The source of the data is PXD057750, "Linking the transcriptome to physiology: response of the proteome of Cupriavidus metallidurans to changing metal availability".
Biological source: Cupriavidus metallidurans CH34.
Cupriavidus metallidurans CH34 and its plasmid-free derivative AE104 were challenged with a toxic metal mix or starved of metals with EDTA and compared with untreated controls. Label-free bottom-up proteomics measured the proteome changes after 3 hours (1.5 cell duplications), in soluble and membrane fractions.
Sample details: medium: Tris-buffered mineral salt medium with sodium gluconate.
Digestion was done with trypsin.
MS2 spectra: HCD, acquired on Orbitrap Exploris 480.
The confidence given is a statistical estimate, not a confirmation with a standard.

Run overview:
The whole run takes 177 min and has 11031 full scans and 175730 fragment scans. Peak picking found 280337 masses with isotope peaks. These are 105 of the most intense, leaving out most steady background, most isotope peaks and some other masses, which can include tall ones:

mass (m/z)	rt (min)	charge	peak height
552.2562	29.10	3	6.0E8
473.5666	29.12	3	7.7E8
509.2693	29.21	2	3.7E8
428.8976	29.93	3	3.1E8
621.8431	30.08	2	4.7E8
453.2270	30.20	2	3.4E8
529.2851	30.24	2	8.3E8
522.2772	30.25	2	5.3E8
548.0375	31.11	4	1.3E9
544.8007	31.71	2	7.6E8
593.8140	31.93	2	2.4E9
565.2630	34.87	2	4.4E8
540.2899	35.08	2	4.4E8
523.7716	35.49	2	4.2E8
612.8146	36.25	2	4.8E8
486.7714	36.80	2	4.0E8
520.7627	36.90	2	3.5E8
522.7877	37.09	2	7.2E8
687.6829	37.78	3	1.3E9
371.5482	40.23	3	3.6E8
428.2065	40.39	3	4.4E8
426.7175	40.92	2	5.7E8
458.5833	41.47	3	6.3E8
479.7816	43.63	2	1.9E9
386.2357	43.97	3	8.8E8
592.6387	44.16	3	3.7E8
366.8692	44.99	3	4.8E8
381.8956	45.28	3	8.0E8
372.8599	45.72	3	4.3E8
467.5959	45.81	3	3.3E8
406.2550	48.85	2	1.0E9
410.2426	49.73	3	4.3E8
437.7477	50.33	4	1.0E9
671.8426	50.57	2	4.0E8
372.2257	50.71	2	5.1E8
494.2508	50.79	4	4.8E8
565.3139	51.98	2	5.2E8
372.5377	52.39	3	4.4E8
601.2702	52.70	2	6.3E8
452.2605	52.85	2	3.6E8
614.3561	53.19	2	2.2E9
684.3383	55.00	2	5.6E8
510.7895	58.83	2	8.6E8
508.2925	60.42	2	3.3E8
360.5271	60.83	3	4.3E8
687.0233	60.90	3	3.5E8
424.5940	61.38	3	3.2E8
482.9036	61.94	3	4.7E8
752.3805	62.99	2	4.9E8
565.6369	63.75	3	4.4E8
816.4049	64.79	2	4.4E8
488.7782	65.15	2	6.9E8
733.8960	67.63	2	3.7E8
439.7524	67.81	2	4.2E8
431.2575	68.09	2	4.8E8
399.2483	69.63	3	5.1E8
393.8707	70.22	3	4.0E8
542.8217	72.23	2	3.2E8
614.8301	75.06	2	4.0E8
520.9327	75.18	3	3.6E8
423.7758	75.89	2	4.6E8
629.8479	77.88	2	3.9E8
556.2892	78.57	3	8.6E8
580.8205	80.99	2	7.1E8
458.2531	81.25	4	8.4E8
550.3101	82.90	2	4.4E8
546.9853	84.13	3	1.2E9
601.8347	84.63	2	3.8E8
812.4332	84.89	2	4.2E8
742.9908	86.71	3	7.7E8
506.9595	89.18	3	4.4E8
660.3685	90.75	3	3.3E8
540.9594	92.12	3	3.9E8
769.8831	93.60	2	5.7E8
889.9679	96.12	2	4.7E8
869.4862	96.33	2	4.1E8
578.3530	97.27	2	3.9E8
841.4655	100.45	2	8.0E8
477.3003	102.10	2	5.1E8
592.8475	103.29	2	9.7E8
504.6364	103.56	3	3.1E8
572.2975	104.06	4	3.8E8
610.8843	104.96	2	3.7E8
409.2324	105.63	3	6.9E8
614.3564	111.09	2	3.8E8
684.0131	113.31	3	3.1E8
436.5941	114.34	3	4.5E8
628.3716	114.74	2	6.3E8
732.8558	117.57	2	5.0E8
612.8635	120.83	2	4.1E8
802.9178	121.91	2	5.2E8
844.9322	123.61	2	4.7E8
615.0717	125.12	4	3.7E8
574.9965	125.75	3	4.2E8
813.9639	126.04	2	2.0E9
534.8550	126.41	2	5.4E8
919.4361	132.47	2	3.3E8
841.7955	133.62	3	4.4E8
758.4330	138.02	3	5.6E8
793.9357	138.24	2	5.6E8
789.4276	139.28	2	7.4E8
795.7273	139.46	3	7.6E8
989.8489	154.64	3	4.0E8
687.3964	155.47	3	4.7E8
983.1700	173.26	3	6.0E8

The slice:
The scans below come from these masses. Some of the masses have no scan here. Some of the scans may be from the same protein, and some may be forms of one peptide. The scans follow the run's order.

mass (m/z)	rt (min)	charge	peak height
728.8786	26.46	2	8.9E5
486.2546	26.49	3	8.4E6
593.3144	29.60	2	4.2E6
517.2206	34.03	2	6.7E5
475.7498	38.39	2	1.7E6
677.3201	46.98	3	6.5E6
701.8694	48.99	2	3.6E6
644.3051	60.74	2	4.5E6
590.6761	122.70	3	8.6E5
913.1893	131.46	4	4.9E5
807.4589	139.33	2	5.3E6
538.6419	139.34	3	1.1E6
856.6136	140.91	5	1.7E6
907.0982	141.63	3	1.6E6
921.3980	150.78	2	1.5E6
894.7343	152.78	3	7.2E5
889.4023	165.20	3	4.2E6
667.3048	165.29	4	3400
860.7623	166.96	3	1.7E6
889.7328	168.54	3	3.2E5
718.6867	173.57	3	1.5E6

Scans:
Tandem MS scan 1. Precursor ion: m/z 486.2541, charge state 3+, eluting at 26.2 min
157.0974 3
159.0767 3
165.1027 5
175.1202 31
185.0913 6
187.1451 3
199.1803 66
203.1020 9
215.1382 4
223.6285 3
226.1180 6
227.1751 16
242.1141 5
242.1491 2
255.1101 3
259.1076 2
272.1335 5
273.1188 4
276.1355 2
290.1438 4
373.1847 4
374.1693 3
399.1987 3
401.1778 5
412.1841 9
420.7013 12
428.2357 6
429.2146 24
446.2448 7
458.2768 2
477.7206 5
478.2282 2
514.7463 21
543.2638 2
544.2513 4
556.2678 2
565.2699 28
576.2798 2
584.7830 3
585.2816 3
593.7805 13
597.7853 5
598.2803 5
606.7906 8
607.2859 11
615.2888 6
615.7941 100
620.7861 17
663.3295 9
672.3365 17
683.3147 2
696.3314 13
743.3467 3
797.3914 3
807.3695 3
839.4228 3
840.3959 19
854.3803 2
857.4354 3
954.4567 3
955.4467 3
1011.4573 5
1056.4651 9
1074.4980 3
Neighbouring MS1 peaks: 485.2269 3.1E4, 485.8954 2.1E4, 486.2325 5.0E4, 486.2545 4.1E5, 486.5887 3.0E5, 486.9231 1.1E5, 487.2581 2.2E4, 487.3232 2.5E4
Fragment annotation: 615.7941 y11²⁺ | 199.1803 a2 | 175.1202 y1 | 565.2699 y10²⁺ | 429.2146 y7²⁺ | 514.7463 y9²⁺ | 840.3959 y7-NH3 | 672.3365 y12²⁺ | 227.1751 b2 | 420.7013 y7-NH3²⁺ | 607.2859 y11-NH3²⁺ | 663.3295 y12-H2O²⁺ | 203.1020 int TT | 412.1841 int PQAD | 606.7906 y11-H2O²⁺ | 446.2448 y3 | 428.2357 y3-H2O | 226.1180 int PQ | 185.0913 int TT-H2O | 615.2888 y5-NH3 | 1011.4573 y9-NH3 | 272.1335 y2-H2O | 477.7206 y8-NH3²⁺ | 215.1382 int LT | 290.1438 y2 | 544.2513 y4-NH3 | 273.1188 y2-NH3 | 374.1693 int TTGN | 223.6285 y3²⁺ | 159.0767 int TG | 187.1451 int LT-CO | 743.3467 y6-NH3 | 556.2678 y10-H2O²⁺ | 683.3147 int PQADRD | 543.2638 y4-H2O
ID: LLTTGNPQADRDR
P(correct): 99%
Source protein: Biotin synthase (bioB, Q1LS73)

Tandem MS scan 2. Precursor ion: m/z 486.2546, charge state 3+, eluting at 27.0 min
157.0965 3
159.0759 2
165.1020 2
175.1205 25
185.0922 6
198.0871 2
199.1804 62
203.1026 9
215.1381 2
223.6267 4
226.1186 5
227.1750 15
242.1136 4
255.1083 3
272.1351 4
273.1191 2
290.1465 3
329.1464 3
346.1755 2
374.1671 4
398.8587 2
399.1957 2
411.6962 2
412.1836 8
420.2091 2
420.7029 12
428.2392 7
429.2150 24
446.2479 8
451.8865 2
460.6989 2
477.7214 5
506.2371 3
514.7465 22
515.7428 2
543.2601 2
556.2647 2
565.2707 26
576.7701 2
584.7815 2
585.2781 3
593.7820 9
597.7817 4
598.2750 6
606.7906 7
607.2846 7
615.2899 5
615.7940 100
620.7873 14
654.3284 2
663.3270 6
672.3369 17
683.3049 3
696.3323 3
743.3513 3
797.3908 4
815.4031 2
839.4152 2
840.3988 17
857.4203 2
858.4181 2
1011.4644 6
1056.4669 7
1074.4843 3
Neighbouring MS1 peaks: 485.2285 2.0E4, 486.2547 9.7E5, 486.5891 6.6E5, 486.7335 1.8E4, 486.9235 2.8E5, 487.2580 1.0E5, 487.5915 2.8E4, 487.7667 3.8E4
The same precursor as scan 1. Recurring here: that scan's y2, y3, y3²⁺, y7²⁺, y9²⁺, y10²⁺, y11²⁺ and y12²⁺.
Fragment annotation: 615.7940 y11²⁺ | 199.1804 a2 | 565.2707 y10²⁺ | 175.1205 y1 | 429.2150 y7²⁺ | 514.7465 y9²⁺ | 840.3988 y7-NH3 | 672.3369 y12²⁺ | 227.1750 b2 | 420.7029 y7-NH3²⁺ | 203.1026 int TT | 412.1836 int PQAD | 446.2479 y3 | 606.7906 y11-H2O²⁺ | 428.2392 y3-H2O | 607.2846 y11-NH3²⁺ | 663.3270 y12-H2O²⁺ | 185.0922 int TT-H2O | 1011.4644 y9-NH3 | 615.2899 y5-NH3 | 477.7214 y8-NH3²⁺ | 226.1186 int PQ | 374.1671 int TTGN | 272.1351 y2-H2O | 223.6267 y3²⁺ | 290.1465 y2 | 506.2371 y9-NH3²⁺ | 273.1191 y2-NH3 | 556.2647 y10-H2O²⁺ | 159.0759 int TG | 858.4181 y7 iso1 | 543.2601 y4-H2O | 839.4152 y7-H2O | 857.4203 y7 | 215.1381 int LT | 420.2091 y7-H2O²⁺
ID: LLTTGNPQADRDR
P(correct): 99%
Source protein: Biotin synthase (bioB, Q1LS73)

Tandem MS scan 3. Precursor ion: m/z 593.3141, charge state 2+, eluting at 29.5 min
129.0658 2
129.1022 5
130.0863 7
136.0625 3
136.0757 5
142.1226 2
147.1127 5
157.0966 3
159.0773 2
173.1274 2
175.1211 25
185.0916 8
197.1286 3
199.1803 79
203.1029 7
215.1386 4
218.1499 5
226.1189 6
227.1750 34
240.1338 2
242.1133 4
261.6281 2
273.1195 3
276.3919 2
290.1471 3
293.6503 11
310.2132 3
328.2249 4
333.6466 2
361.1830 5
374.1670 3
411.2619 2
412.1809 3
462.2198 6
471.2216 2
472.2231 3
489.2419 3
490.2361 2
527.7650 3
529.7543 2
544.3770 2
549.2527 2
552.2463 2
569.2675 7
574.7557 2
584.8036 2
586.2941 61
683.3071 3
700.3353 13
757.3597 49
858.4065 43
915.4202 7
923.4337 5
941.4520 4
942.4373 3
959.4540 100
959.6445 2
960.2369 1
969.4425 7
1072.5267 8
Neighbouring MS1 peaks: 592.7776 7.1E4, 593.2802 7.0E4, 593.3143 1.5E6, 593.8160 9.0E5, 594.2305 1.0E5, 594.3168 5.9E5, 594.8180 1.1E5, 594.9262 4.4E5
Compared with scan 1, this peptide measures about 271.13 Da lighter. Shared peaks include that scan's b2, y1 and y2. Shifted by that mass, divided by the ion's charge: that scan's y7²⁺ to 293.6503 (y5²⁺ here).
Fragment annotation: 959.4540 y9 | 199.1803 a2 | 586.2941 y5 | 757.3597 y7 | 858.4065 y8 | 227.1750 b2 | 175.1211 y1 | 700.3353 y6 | 293.6503 y5²⁺ | 1072.5267 y10 | 185.0916 int TT-H2O | 203.1029 int TT | 569.2675 y5-NH3 | 226.1189 int PQ | 361.1830 y3 | 215.1386 int LT | 941.4520 y9-H2O | 328.2249 b3 | 290.1471 y2 | 527.7650 y10-H2O²⁺ | 683.3071 y6-NH3 | 310.2132 b3-H2O | 273.1195 y2-NH3 | 412.1809 int PQAD | 942.4373 y9-NH3 | 374.1670 int TTGN | 489.2419 y4 | 197.1286 int LT-H2O | 584.8036 precursor-NH3²⁺ | 411.2619 b4-H2O | 159.0773 int TG
ID: LLTTGNPQADR
P(correct): 99%
Source protein: Biotin synthase (bioB, Q1LS73)

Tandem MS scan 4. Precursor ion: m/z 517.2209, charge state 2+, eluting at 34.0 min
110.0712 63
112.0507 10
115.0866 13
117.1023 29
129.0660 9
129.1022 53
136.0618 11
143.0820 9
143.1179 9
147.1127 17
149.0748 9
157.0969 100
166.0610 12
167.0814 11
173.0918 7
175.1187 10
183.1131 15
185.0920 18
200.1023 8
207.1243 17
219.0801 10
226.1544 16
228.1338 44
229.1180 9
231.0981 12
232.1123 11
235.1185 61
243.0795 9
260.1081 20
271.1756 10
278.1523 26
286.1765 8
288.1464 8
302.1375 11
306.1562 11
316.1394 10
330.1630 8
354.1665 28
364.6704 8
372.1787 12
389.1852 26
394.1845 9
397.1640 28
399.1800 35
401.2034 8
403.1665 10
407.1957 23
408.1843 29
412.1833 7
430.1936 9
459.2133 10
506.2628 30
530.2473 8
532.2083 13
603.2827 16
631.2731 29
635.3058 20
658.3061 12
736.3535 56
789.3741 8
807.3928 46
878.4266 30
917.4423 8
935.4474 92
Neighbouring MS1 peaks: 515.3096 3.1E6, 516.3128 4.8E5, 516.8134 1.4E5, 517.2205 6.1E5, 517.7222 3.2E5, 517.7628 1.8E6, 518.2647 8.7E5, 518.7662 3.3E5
Fragment annotation: none
ID: unknown
Seems to contain ions of: VGAATEVEMK/2 at m/z 517.76, with 147.1127 y1 | 157.0969 b2 | 228.1338 b3 | 278.1523 y2 | 407.1957 y3 | 506.2628 y4 | 635.3058 y5 | 736.3535 y6 | 807.3928 y7 | 878.4266 y8 | 935.4474 y9

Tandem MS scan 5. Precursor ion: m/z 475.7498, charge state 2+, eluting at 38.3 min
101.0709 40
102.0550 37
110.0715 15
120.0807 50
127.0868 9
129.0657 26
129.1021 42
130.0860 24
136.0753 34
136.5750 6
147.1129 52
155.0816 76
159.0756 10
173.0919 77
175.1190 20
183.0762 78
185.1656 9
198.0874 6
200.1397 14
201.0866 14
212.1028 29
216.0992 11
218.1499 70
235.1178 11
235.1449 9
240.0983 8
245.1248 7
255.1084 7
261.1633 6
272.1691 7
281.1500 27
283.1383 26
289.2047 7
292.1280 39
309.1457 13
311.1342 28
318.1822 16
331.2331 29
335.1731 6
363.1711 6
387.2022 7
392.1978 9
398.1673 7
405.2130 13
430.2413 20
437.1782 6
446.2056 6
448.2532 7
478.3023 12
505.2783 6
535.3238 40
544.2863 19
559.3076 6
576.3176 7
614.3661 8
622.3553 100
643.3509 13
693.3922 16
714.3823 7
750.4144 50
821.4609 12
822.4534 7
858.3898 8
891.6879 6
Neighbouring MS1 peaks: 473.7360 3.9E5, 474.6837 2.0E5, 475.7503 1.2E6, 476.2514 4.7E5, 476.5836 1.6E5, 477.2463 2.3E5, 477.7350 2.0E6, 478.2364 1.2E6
Fragment annotation: 622.3553 y6 | 183.0762 b2-H2O | 173.0919 a2 | 218.1499 y2 | 147.1129 y1 | 750.4144 y8 | 120.0807 immonium F | 129.1021 y1-H2O | 535.3238 y5 | 101.0709 int AG-CO | 292.1280 int SGF | 102.0550 a1 | 331.2331 y3 | 311.1342 b4-H2O | 129.0657 int AG | 130.0860 y1-NH3 | 693.3922 y7 | 318.1822 int GFL | 200.1397 y2-H2O | 201.0866 b2 | 405.2130 int SGFL | 478.3023 y4 | 216.0992 int GAS | 159.0756 int AS | 240.0983 b3-H2O | 398.1673 b5-H2O | 198.0874 int GAS-H2O
ID: EAGASGFLAK
P(correct): 99%
Source protein: Response regulator receiver domain protein (CheY-like) (Rmet_3680, Q1LH24)

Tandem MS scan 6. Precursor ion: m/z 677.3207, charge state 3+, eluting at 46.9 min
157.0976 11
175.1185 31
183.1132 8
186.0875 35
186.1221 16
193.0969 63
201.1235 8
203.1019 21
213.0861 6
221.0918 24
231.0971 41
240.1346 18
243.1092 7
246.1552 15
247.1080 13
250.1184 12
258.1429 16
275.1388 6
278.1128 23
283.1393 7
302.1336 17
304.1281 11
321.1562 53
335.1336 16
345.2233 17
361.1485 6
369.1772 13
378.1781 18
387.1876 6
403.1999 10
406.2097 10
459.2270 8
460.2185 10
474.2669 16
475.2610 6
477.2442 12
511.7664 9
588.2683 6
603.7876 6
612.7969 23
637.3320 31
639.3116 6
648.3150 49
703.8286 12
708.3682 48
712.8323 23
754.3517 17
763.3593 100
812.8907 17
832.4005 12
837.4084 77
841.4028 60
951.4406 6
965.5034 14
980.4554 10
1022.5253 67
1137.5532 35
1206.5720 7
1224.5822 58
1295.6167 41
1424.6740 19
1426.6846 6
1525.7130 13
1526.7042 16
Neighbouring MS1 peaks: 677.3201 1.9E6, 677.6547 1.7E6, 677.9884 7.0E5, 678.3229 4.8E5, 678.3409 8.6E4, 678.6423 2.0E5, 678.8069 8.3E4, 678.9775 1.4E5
Fragment annotation: 763.3593 y14²⁺ | 837.4084 y7 | 1022.5253 y9 | 193.0969 int GY-CO | 841.4028 y16²⁺ | 1224.5822 y11 | 648.3150 y12²⁺ | 708.3682 y6 | 1295.6167 y12 | 231.0971 int TE | 1137.5532 y10 | 186.0875 b3 | 175.1185 y1 | 637.3320 y5 | 221.0918 int GY | 278.1128 int GGY | 712.8323 y13²⁺ | 612.7969 y11²⁺ | 203.1019 int TE-CO | 1424.6740 y13 | 240.1346 int KE-H2O | 345.2233 y3 | 812.8907 y15²⁺ | 754.3517 y14-H2O²⁺ | 302.1336 int TEA | 335.1336 int GGYG | 186.1221 int GK | 1526.7042 y14 iso1 | 474.2669 y4 | 258.1429 int KE | 246.1552 y2 | 965.5034 y8 | 1525.7130 y14 | 832.4005 y16-H2O²⁺ | 703.8286 y13-H2O²⁺ | 157.0976 int GV | 511.7664 y9²⁺ | 183.1132 int VT-H2O | 201.1235 int VT | 1206.5720 y11-H2O | 951.4406 y18²⁺ | 639.3116 y12-H2O²⁺ | 213.0861 int TE-H2O | 387.1876 int GVTE | 603.7876 y11-H2O²⁺
ID: AGGYGVTEASDGKEAYEVAR
P(correct): 99%
Source protein: Response regulator receiver domain protein (CheY-like) (Rmet_3680, Q1LH24)

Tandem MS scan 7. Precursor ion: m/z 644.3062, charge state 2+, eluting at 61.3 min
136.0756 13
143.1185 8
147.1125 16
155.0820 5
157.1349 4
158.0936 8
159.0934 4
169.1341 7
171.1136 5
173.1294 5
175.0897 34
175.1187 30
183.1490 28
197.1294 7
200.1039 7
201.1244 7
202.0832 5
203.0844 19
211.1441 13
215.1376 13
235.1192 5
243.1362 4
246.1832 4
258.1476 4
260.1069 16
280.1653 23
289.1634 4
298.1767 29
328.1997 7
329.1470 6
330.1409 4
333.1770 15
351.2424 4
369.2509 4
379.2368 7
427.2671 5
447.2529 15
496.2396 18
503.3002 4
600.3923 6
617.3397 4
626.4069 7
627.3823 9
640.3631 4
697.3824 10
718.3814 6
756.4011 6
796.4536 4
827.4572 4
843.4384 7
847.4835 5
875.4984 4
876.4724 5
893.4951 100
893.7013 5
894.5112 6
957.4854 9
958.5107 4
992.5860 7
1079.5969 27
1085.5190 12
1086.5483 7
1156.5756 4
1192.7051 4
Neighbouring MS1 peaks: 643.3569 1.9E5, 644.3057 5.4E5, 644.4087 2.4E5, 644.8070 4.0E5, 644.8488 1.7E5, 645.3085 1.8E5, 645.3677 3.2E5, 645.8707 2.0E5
Fragment annotation: 175.0897 a2 | 203.0844 b2 | 496.2396 y4 | 147.1125 y1 | 260.1069 b3 | 333.1770 y3 | 136.0756 immonium Y | 1085.5190 y10 | 957.4854 y8 | 843.4384 y7 | 200.1039 int AGA | 756.4011 y6 | 258.1476 y2-H2O | 1156.5756 y11 | 330.1409 int GANS
ID: MAGANSIFYGEK
P(correct): 99%
Source protein: Biotin synthase (bioB, Q1LS73)

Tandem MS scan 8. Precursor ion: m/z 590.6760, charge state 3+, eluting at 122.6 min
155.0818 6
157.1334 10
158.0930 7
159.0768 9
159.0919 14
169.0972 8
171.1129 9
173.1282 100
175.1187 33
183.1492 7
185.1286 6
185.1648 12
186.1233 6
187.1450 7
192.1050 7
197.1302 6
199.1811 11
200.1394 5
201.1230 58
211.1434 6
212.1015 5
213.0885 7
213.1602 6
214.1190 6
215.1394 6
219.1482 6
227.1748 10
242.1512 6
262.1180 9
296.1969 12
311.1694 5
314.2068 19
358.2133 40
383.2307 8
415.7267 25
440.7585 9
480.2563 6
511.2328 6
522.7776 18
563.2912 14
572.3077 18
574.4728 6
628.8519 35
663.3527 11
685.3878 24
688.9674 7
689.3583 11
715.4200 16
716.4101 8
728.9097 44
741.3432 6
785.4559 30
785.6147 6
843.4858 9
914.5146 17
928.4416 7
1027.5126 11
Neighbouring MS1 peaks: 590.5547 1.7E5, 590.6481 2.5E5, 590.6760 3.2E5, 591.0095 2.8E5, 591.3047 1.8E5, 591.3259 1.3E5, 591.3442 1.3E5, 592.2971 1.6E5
Fragment annotation: 173.1282 a2 | 201.1230 b2 | 728.9097 y13²⁺ | 358.2133 y6²⁺ | 628.8519 y11²⁺ | 175.1187 y1 | 785.4559 y14²⁺ | 415.7267 y7²⁺ | 685.3878 y12²⁺ | 314.2068 b3 | 572.3077 y10²⁺ | 522.7776 y9²⁺ | 715.4200 y6 | 296.1969 b3-H2O | 185.1648 int LV-CO | 1027.5126 y9-NH3 | 199.1811 int LL-CO | 227.1748 int LL | 383.2307 b4-H2O | 158.0930 y1-NH3 | 928.4416 y8-NH3 | 213.1602 int LV
ID: SLLSILVVDDSPSLRR
P(correct): 99%
Source protein: Response regulator receiver domain protein (CheY-like) (Rmet_3680, Q1LH24)

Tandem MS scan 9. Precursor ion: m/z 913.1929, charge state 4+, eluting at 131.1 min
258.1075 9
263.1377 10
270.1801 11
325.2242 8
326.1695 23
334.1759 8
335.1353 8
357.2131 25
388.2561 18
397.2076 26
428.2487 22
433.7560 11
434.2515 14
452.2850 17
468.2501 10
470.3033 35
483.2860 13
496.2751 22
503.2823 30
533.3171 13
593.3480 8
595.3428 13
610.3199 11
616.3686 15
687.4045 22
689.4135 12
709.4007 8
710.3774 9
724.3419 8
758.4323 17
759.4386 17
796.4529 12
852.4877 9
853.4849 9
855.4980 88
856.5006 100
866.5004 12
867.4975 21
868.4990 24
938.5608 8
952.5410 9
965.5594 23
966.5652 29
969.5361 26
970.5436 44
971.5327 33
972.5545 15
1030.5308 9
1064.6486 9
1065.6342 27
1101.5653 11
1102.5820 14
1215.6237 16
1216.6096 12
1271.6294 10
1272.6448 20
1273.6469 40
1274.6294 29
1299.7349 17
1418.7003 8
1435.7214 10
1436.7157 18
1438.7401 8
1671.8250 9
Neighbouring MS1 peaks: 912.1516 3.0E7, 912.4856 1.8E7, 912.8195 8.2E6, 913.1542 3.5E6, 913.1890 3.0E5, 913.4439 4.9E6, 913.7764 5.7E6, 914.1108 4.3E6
Fragment annotation: none
ID: not identified

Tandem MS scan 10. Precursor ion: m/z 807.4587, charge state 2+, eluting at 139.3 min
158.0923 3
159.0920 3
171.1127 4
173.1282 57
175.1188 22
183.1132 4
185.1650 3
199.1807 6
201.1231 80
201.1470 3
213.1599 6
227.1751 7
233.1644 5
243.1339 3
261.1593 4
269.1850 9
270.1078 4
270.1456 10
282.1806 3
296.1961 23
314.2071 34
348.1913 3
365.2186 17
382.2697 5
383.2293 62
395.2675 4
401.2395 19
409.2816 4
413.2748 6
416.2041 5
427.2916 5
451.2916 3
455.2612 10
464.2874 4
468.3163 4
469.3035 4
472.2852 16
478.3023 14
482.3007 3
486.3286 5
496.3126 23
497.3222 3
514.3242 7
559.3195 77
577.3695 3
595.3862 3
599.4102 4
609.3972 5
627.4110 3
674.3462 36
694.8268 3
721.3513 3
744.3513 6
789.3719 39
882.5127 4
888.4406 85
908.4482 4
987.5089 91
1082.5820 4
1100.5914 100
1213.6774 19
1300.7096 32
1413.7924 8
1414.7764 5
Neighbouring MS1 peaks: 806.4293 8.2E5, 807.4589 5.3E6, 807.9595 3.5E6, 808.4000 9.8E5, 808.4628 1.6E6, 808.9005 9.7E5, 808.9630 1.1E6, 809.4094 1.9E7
Compared with scan 8, this peptide measures about 156.10 Da lighter. Shared peaks include that scan's b2, b3 and y1. Moved by the same mass: scan 8's y6 to 559.3195 (y5 here).
Fragment annotation: 1100.5914 y10 | 987.5089 y9 | 888.4406 y8 | 201.1231 b2 | 559.3195 y5 | 383.2293 b4-H2O | 173.1282 a2 | 789.3719 y7 | 674.3462 y6 | 314.2071 b3 | 1300.7096 y12 | 296.1961 b3-H2O | 496.3126 b5-H2O | 175.1188 y1 | 1213.6774 y11 | 401.2395 b4 | 472.2852 y4 | 455.2612 y4-NH3 | 1413.7924 y13 | 514.3242 b5 | 227.1751 int LL | 199.1807 int LL-CO | 213.1599 int LV | 413.2748 int SILV | 609.3972 b6-H2O | 427.2916 int LLSI | 486.3286 a5 | 1082.5820 y10-H2O | 183.1132 b2-H2O | 599.4102 a6 | 627.4110 b6 | 158.0923 y1-NH3 | 185.1650 int LV-CO
ID: SLLSILVVDDSPSLR
P(correct): 99%
Source protein: Response regulator receiver domain protein (CheY-like) (Rmet_3680, Q1LH24)

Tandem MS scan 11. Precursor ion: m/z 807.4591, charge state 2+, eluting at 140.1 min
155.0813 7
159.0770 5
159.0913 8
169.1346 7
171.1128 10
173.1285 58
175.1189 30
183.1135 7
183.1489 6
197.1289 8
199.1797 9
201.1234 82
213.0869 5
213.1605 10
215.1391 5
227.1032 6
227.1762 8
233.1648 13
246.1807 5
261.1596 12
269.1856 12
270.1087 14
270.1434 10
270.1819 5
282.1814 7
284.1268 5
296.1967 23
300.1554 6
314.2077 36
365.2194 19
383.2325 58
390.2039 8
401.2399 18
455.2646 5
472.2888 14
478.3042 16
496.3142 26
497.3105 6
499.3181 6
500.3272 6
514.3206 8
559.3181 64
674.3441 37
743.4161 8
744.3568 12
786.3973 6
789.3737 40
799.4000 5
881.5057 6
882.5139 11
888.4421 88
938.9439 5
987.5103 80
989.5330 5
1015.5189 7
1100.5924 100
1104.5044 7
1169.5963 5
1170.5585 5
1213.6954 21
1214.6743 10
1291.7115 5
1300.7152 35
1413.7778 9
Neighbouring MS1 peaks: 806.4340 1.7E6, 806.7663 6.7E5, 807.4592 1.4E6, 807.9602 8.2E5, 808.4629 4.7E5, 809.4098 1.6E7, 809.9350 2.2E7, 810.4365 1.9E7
Same precursor as scan 10. Shared peaks include scan 10's y5, y6, y7, y8, y9, y10, y12 and y13.
Fragment annotation: 1100.5924 y10 | 888.4421 y8 | 201.1234 b2 | 987.5103 y9 | 559.3181 y5 | 173.1285 a2 | 383.2325 b4-H2O | 789.3737 y7 | 674.3441 y6 | 314.2077 b3 | 1300.7152 y12 | 175.1189 y1 | 496.3142 b5-H2O | 296.1967 b3-H2O | 401.2399 b4 | 472.2888 y4 | 213.1605 int LV | 199.1797 int LL-CO | 1413.7778 y13 | 227.1762 int LL | 514.3206 b5 | 183.1135 b2-H2O | 455.2646 y4-NH3
ID: SLLSILVVDDSPSLR
P(correct): 99%
Source protein: Response regulator receiver domain protein (CheY-like) (Rmet_3680, Q1LH24)

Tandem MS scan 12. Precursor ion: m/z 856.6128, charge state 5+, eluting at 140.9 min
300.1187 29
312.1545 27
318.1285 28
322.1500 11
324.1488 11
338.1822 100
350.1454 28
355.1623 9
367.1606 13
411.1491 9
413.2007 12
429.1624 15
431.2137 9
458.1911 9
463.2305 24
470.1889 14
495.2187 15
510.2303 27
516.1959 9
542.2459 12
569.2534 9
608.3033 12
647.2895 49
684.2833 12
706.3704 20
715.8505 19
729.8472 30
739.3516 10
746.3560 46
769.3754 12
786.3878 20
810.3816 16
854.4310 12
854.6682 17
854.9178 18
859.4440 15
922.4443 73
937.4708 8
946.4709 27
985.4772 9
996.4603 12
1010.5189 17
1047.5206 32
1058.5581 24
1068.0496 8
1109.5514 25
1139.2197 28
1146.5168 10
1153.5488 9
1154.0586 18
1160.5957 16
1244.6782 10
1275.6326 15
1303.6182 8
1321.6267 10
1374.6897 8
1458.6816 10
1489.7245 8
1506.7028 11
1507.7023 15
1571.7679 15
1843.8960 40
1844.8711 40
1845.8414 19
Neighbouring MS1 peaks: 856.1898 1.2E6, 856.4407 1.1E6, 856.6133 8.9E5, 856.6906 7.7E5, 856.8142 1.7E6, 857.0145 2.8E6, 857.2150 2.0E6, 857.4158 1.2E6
Fragment annotation: none
ID: not identified

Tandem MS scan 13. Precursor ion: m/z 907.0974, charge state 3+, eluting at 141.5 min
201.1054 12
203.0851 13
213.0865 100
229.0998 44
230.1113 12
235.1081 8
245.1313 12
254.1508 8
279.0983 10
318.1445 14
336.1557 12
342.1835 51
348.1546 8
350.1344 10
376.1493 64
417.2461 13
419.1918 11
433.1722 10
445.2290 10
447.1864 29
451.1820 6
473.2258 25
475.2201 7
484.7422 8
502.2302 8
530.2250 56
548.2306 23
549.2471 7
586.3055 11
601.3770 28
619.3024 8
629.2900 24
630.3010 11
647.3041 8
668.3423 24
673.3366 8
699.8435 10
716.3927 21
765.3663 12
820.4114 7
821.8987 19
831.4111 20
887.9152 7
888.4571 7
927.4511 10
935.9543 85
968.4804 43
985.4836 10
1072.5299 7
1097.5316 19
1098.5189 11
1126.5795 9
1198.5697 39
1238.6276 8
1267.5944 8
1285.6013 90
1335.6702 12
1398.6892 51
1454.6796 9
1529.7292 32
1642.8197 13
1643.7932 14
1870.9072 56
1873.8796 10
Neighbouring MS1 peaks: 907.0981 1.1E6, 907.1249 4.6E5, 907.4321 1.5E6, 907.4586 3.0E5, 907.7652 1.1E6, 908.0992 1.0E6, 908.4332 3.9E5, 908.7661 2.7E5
Fragment annotation: 213.0865 int PD | 1285.6013 y11 | 935.9543 y16²⁺ | 376.1493 int PDY | 1870.9072 y16 | 1398.6892 y12 | 342.1835 int PML | 229.0998 int MP | 968.4804 y8 | 1198.5697 y10 | 1529.7292 y13 | 447.1864 int PDYA | 473.2258 int PMLM | 716.3927 y6 | 831.4111 y7 | 1097.5316 y9 | 821.8987 y14²⁺ | 318.1445 int YAT-H2O | 417.2461 y3 | 203.0851 b2 | 1642.8197 y14 | 765.3663 y13²⁺ | 245.1313 int ML | 201.1054 int MP-CO | 336.1557 int YAT | 586.3055 int PMLML | 699.8435 y12²⁺ | 350.1344 int DYA | 927.4511 y16-NH3²⁺ | 279.0983 int DY | 985.4836 y17²⁺ | 484.7422 y8²⁺ | 235.1081 int YA | 673.3366 int PMLMLS | 647.3041 int PDYATV | 1267.5944 y11-H2O | 451.1820 int DYAT
ID: AMPDYATVPMLMLSTEHDDAILER
P(correct): 99%
Source protein: Response regulator receiver domain protein (CheY-like) (Rmet_3680, Q1LH24)

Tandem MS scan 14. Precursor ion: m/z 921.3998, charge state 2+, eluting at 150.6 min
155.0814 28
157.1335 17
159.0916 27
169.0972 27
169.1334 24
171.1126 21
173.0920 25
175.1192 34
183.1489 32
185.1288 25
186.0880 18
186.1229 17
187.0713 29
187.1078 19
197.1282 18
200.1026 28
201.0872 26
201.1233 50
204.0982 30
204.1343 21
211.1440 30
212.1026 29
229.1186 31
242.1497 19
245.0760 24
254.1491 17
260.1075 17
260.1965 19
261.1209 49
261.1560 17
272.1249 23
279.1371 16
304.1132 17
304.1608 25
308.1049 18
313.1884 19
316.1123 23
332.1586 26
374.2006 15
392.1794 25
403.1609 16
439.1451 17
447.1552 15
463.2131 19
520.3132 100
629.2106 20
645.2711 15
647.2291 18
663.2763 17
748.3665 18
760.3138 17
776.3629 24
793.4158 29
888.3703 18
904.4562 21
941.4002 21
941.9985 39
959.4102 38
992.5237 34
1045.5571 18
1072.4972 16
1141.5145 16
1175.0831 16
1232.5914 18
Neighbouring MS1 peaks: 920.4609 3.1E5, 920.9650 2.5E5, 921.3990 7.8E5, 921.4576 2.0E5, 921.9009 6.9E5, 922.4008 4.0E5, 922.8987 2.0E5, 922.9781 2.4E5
Fragment annotation: 261.1209 y3 | 959.4102 b9 | 204.0982 y2 | 187.0713 y2-NH3 | 200.1026 int AGA | 332.1586 y4 | 201.0872 b2 | 173.0920 a2 | 316.1123 int DEA | 941.4002 b9-H2O | 313.1884 int ALQ | 888.3703 b8 | 647.2291 b6 | 186.0880 y2-H2O | 439.1451 int C[Carbamidomethyl]FM | 260.1075 int MAG | 760.3138 b7 | 1072.4972 b10 | 447.1552 b4
ID: EAMDEALQALC[Carbamidomethyl]FMAGAN
P(correct): 98%
Source protein: Biotin synthase (bioB, Q1LS73)

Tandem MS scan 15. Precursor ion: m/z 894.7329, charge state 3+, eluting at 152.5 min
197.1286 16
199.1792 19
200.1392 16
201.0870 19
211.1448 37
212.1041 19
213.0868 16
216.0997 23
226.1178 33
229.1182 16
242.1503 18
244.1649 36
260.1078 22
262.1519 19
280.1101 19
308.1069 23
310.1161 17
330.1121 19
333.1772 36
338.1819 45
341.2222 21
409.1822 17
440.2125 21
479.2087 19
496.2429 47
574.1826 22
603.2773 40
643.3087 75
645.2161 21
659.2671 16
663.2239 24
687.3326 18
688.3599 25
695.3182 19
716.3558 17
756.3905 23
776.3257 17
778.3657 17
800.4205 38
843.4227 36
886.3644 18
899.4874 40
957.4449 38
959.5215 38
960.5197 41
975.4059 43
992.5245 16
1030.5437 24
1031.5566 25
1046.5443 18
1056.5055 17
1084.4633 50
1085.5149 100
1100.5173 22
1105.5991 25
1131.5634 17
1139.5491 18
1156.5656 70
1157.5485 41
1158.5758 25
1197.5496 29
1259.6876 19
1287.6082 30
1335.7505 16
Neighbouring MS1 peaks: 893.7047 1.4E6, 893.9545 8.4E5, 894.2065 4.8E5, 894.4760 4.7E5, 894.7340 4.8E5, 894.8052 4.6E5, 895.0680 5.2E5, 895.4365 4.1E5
Against scan 7, the neutral mass is about 1394.58 Da heavier. Shared peaks include scan 7's y3, y4, y6, y7, y10 and y11.
Fragment annotation: 1085.5149 y10 | 643.3087 y5 | 1156.5656 y11 | 496.2429 y4 | 975.4059 b9 | 843.4227 y7 | 333.1772 y3 | 1287.6082 y12 | 663.2239 b6 | 756.3905 y6 | 574.1826 b5-H2O | 260.1078 int MAG | 645.2161 b6-H2O | 479.2087 y4-NH3 | 201.0870 b2 | 330.1121 b3-H2O | 1139.5491 y11-NH3 | 886.3644 b8-H2O | 776.3257 b7
ID: EAM[Oxidation]DEALQALC[Carbamidomethyl]FMAGANSIFYGEK
P(correct): 99%
Source protein: Biotin synthase (bioB, Q1LS73)
Probable second peptide in the scan: GHDVPQSFSEILLGGLAPDGGLYLPK/3 at m/z 894.14, with 244.1649 y2 | 310.1161 b3 | 409.1822 b4 | 959.5215 y9 | 1084.4633 b10 | 1197.5496 b11

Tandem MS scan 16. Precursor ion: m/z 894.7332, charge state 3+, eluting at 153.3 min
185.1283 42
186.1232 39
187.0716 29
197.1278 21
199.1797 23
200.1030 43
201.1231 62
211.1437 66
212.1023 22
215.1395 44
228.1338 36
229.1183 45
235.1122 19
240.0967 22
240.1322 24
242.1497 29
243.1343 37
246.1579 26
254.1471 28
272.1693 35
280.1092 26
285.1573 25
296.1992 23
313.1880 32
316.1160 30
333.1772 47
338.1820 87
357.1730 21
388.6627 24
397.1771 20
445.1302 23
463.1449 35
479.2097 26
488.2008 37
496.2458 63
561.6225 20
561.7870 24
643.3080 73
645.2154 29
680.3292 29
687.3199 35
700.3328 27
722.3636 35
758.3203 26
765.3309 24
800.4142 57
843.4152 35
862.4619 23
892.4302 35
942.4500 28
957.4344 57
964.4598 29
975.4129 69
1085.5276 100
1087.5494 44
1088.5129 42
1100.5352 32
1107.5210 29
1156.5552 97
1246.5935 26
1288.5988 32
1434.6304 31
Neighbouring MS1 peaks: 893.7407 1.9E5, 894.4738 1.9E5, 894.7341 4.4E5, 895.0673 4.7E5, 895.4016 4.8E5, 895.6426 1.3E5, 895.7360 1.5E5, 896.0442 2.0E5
Same precursor as scan 15. Recurring here: that scan's b9, y3, y4, y5, y7, y10 and y11.
Fragment annotation: 1085.5276 y10 | 1156.5552 y11 | 643.3080 y5 | 975.4129 b9 | 496.2458 y4 | 333.1772 y3 | 200.1030 int AGA | 1088.5129 b10 | 843.4152 y7 | 463.1449 b4 | 313.1880 int ALQ | 316.1160 int DEA | 645.2154 b6-H2O | 479.2097 y4-NH3 | 445.1302 b4-H2O
ID: EAM[Oxidation]DEALQALC[Carbamidomethyl]FMAGANSIFYGEK
P(correct): 90%
Source protein: Biotin synthase (bioB, Q1LS73)

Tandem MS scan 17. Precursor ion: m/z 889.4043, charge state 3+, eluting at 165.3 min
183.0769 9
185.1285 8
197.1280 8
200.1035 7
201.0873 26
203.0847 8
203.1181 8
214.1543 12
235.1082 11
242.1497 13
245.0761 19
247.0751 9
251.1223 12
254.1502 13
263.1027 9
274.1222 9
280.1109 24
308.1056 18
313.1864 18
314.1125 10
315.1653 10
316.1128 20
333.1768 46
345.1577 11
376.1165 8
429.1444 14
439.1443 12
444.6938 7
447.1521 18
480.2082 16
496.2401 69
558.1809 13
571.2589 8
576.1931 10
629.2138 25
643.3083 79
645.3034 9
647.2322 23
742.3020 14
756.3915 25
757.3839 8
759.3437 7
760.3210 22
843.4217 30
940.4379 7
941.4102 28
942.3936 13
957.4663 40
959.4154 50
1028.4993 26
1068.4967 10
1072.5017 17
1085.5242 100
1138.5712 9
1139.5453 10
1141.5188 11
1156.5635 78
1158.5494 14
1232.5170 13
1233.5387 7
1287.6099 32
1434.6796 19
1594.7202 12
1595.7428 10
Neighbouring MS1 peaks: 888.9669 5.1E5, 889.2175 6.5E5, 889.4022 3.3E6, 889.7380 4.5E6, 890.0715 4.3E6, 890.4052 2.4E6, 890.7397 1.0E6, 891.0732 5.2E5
Against scan 15, the neutral mass is about 15.99 Da lighter. The peaks in common include that scan's y3, y4, y5, y6, y7, y10, y11 and y12. Moved by the same mass: scan 15's b6 to 647.2322, b9 to 959.4154.
Fragment annotation: 1085.5242 y10 | 643.3083 y5 | 1156.5635 y11 | 496.2401 y4 | 959.4154 b9 | 333.1768 y3 | 957.4663 y8 | 1287.6099 y12 | 843.4217 y7 | 941.4102 b9-H2O | 201.0873 b2 | 1028.4993 y9 | 756.3915 y6 | 629.2138 b6-H2O | 280.1109 int C[Carbamidomethyl]F-CO | 647.2322 b6 | 760.3210 b7 | 316.1128 int DEA | 245.0761 int DE | 1434.6796 y13 | 447.1521 b4 | 308.1056 int C[Carbamidomethyl]F | 313.1864 int ALQ | 1072.5017 b10 | 742.3020 b7-H2O | 429.1444 b4-H2O | 558.1809 b5-H2O | 1232.5170 b11 | 242.1497 int LQ | 942.3936 b9-NH3 | 214.1543 int LQ-CO | 1594.7202 y14 | 439.1443 int C[Carbamidomethyl]FM | 345.1577 int ALC[Carbamidomethyl] | 314.1125 b3-H2O | 576.1931 b5 | 1068.4967 y10-NH3 | 1139.5453 y11-NH3 | 315.1653 y3-H2O | 247.0751 int MD | 1138.5712 y11-H2O | 274.1222 int LC[Carbamidomethyl] | 183.0769 b2-H2O | 376.1165 int MDE | 203.0847 int AM | 185.1285 int AL | 200.1035 int QA | 1233.5387 y22²⁺ | 940.4379 y8-NH3
ID: EAMDEALQALC[Carbamidomethyl]FMAGANSIFYGEK
P(correct): 99%
Source protein: Biotin synthase (bioB, Q1LS73)

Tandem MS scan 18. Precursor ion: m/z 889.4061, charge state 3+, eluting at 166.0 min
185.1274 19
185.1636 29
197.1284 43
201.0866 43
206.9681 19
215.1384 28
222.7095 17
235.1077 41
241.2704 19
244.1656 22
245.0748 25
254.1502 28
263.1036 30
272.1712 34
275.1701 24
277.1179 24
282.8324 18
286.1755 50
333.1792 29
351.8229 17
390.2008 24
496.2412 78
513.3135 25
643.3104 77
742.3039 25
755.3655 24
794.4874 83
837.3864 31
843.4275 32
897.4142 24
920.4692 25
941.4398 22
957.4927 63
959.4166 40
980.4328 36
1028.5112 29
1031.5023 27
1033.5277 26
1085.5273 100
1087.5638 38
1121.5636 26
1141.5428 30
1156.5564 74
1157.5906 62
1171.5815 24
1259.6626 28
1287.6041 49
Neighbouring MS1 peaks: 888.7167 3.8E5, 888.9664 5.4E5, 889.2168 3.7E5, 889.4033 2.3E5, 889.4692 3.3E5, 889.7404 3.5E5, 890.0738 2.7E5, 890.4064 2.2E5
The same precursor as scan 17. Recurring here: scan 17's y3, y4, y5, y7, y9, y10, y11 and y12.
Fragment annotation: 1085.5273 y10 | 496.2412 y4 | 643.3104 y5 | 1156.5564 y11 | 1287.6041 y12 | 201.0866 b2 | 959.4166 b9 | 843.4275 y7 | 1028.5112 y9 | 333.1792 y3 | 742.3039 b7-H2O
ID: EAMDEALQALC[Carbamidomethyl]FMAGANSIFYGEK
P(correct): 90%
Source protein: Biotin synthase (bioB, Q1LS73)

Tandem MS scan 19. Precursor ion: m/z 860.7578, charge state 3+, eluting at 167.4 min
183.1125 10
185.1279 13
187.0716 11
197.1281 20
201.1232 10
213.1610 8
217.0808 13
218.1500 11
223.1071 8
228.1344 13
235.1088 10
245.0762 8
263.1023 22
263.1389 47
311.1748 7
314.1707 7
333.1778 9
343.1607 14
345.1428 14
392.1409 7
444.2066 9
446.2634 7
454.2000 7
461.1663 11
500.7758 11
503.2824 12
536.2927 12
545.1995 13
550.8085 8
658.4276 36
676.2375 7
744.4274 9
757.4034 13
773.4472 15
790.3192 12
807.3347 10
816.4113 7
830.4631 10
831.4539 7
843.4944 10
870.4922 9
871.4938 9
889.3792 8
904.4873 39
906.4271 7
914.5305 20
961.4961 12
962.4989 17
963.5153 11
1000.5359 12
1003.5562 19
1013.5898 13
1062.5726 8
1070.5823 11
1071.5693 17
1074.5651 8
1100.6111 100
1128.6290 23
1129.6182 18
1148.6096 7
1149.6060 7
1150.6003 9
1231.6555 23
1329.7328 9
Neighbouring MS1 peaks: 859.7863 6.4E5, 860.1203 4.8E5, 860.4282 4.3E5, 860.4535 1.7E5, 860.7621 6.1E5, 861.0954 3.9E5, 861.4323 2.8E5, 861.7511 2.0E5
Fragment annotation: 1100.6111 y10 | 904.4873 y8 | 658.4276 y6 | 1231.6555 y11 | 1003.5562 y9 | 773.4472 y7 | 345.1428 int TDQ | 343.1607 int DQV | 545.1995 b5-H2O | 1000.5359 y18-H2O²⁺ | 790.3192 b7-NH3 | 187.0716 b2 | 807.3347 b7 | 444.2066 int VTDQ | 550.8085 y10²⁺ | 889.3792 b8-NH3 | 676.2375 b6-H2O
ID: EGNFDMLVTDQVMPVMDGLSLIR
P(correct): 90%
Source protein: Response regulator receiver domain protein (CheY-like) (Rmet_3680, Q1LH24)

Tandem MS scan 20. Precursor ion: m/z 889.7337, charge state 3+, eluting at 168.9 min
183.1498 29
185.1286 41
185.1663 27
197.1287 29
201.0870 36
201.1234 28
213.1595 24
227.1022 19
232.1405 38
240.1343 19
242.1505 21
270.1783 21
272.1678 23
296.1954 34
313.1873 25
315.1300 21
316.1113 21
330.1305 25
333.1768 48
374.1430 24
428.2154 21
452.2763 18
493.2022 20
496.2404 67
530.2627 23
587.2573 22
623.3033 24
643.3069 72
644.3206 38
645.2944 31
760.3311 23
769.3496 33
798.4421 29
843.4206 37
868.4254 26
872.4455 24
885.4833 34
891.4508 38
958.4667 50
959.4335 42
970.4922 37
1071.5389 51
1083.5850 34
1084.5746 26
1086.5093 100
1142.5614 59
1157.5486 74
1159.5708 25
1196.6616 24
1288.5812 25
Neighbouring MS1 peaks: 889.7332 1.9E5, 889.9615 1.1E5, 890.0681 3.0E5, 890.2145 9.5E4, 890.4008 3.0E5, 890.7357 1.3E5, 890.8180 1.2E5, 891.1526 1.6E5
Compared with scan 18, the neutral mass is about 0.98 Da heavier. Recurring here: scan 18's b2, y3, y4, y5 and y7. Shifted by that mass: that scan's y10 to 1086.5093, y11 to 1157.5486, y12 to 1288.5812.
Fragment annotation: 1086.5093 y10 | 1157.5486 y11 | 643.3069 y5 | 496.2404 y4 | 333.1768 y3 | 843.4206 y7 | 201.0870 b2 | 1288.5812 y12 | 313.1873 int ALQ | 316.1113 int DEA | 315.1300 int AGAN[Deamidated]
ID: EAMDEALQALC[Carbamidomethyl]FMAGAN[Deamidated]SIFYGEK
P(correct): 90%
Source protein: Biotin synthase (bioB, Q1LS73)

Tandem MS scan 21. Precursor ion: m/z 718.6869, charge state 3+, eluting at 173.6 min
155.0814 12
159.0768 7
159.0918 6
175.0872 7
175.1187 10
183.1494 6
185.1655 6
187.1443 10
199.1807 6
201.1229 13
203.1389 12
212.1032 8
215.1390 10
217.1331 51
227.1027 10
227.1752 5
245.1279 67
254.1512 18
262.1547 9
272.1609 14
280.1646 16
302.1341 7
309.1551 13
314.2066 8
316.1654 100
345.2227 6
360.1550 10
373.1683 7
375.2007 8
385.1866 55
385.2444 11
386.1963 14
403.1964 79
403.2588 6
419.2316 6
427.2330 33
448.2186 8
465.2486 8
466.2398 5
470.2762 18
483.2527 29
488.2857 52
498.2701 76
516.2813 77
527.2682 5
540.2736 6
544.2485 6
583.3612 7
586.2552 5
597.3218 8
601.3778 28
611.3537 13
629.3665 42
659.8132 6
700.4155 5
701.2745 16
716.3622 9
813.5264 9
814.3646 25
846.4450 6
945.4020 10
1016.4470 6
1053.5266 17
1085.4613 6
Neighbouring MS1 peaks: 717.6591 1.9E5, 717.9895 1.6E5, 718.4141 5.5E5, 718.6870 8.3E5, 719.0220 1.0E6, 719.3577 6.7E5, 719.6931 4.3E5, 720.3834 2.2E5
Fragment annotation: 316.1654 int LMA | 245.1279 b2 | 217.1331 a2 | 483.2527 y5 | 814.3646 b7 | 701.2745 b6 | 386.1963 y4 | 309.1551 int PPN | 945.4020 b8 | 360.1550 b3 | 302.1341 int SVD | 373.1683 int ASVD | 1085.4613 b10-H2O | 540.2736 y6 | 1016.4470 b9 | 586.2552 int PDELM
ID: PFDPDELMASVDALLGPPNVG
P(correct): 90%
Source protein: Response regulator receiver domain protein (CheY-like) (Rmet_3680, Q1LH24)

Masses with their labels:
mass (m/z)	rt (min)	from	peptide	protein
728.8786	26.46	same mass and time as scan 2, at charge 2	LLTTGNPQADRDR	bioB
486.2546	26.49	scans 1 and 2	LLTTGNPQADRDR	bioB
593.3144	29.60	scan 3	LLTTGNPQADR	bioB
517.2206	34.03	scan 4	not assigned	-
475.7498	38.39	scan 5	EAGASGFLAK	Response regulator receiver domain protein (CheY-like) (Q1LH24)
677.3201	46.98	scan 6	AGGYGVTEASDGKEAYEVAR	Response regulator receiver domain protein (CheY-like) (Q1LH24)
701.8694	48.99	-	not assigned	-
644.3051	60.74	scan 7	MAGANSIFYGEK	bioB
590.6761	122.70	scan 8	SLLSILVVDDSPSLRR	Response regulator receiver domain protein (CheY-like) (Q1LH24)
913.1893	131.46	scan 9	not assigned	-
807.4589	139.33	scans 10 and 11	SLLSILVVDDSPSLR	Response regulator receiver domain protein (CheY-like) (Q1LH24)
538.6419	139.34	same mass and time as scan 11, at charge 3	SLLSILVVDDSPSLR	Response regulator receiver domain protein (CheY-like) (Q1LH24)
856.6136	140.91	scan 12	not assigned	-
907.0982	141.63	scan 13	AMPDYATVPMLMLSTEHDDAILER	Response regulator receiver domain protein (CheY-like) (Q1LH24)
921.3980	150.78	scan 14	EAMDEALQALC[Carbamidomethyl]FMAGAN	bioB
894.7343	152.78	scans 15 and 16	EAM[Oxidation]DEALQALC[Carbamidomethyl]FMAGANSIFYGEK	bioB
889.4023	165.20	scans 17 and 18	EAMDEALQALC[Carbamidomethyl]FMAGANSIFYGEK	bioB
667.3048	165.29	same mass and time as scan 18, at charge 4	EAMDEALQALC[Carbamidomethyl]FMAGANSIFYGEK	bioB
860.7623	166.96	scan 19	EGNFDMLVTDQVMPVMDGLSLIR	Response regulator receiver domain protein (CheY-like) (Q1LH24)
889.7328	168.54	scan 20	EAMDEALQALC[Carbamidomethyl]FMAGAN[Deamidated]SIFYGEK	bioB
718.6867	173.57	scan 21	PFDPDELMASVDALLGPPNVG	Response regulator receiver domain protein (CheY-like) (Q1LH24)

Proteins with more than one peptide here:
- Scans 1, 2, 3, 7, 14, 15, 16, 17, 18 and 20: 5 peptides of Biotin synthase (bioB, Q1LS73). These scans cover residues 294-330 of its 345 residues.
- Scans 5, 6, 8, 10, 11, 13, 19 and 21: 7 peptides of Response regulator receiver domain protein (CheY-like) (Rmet_3680, Q1LH24). These scans cover residues 2-17, 25-67, 71-94 and 97-127 of its 127 residues.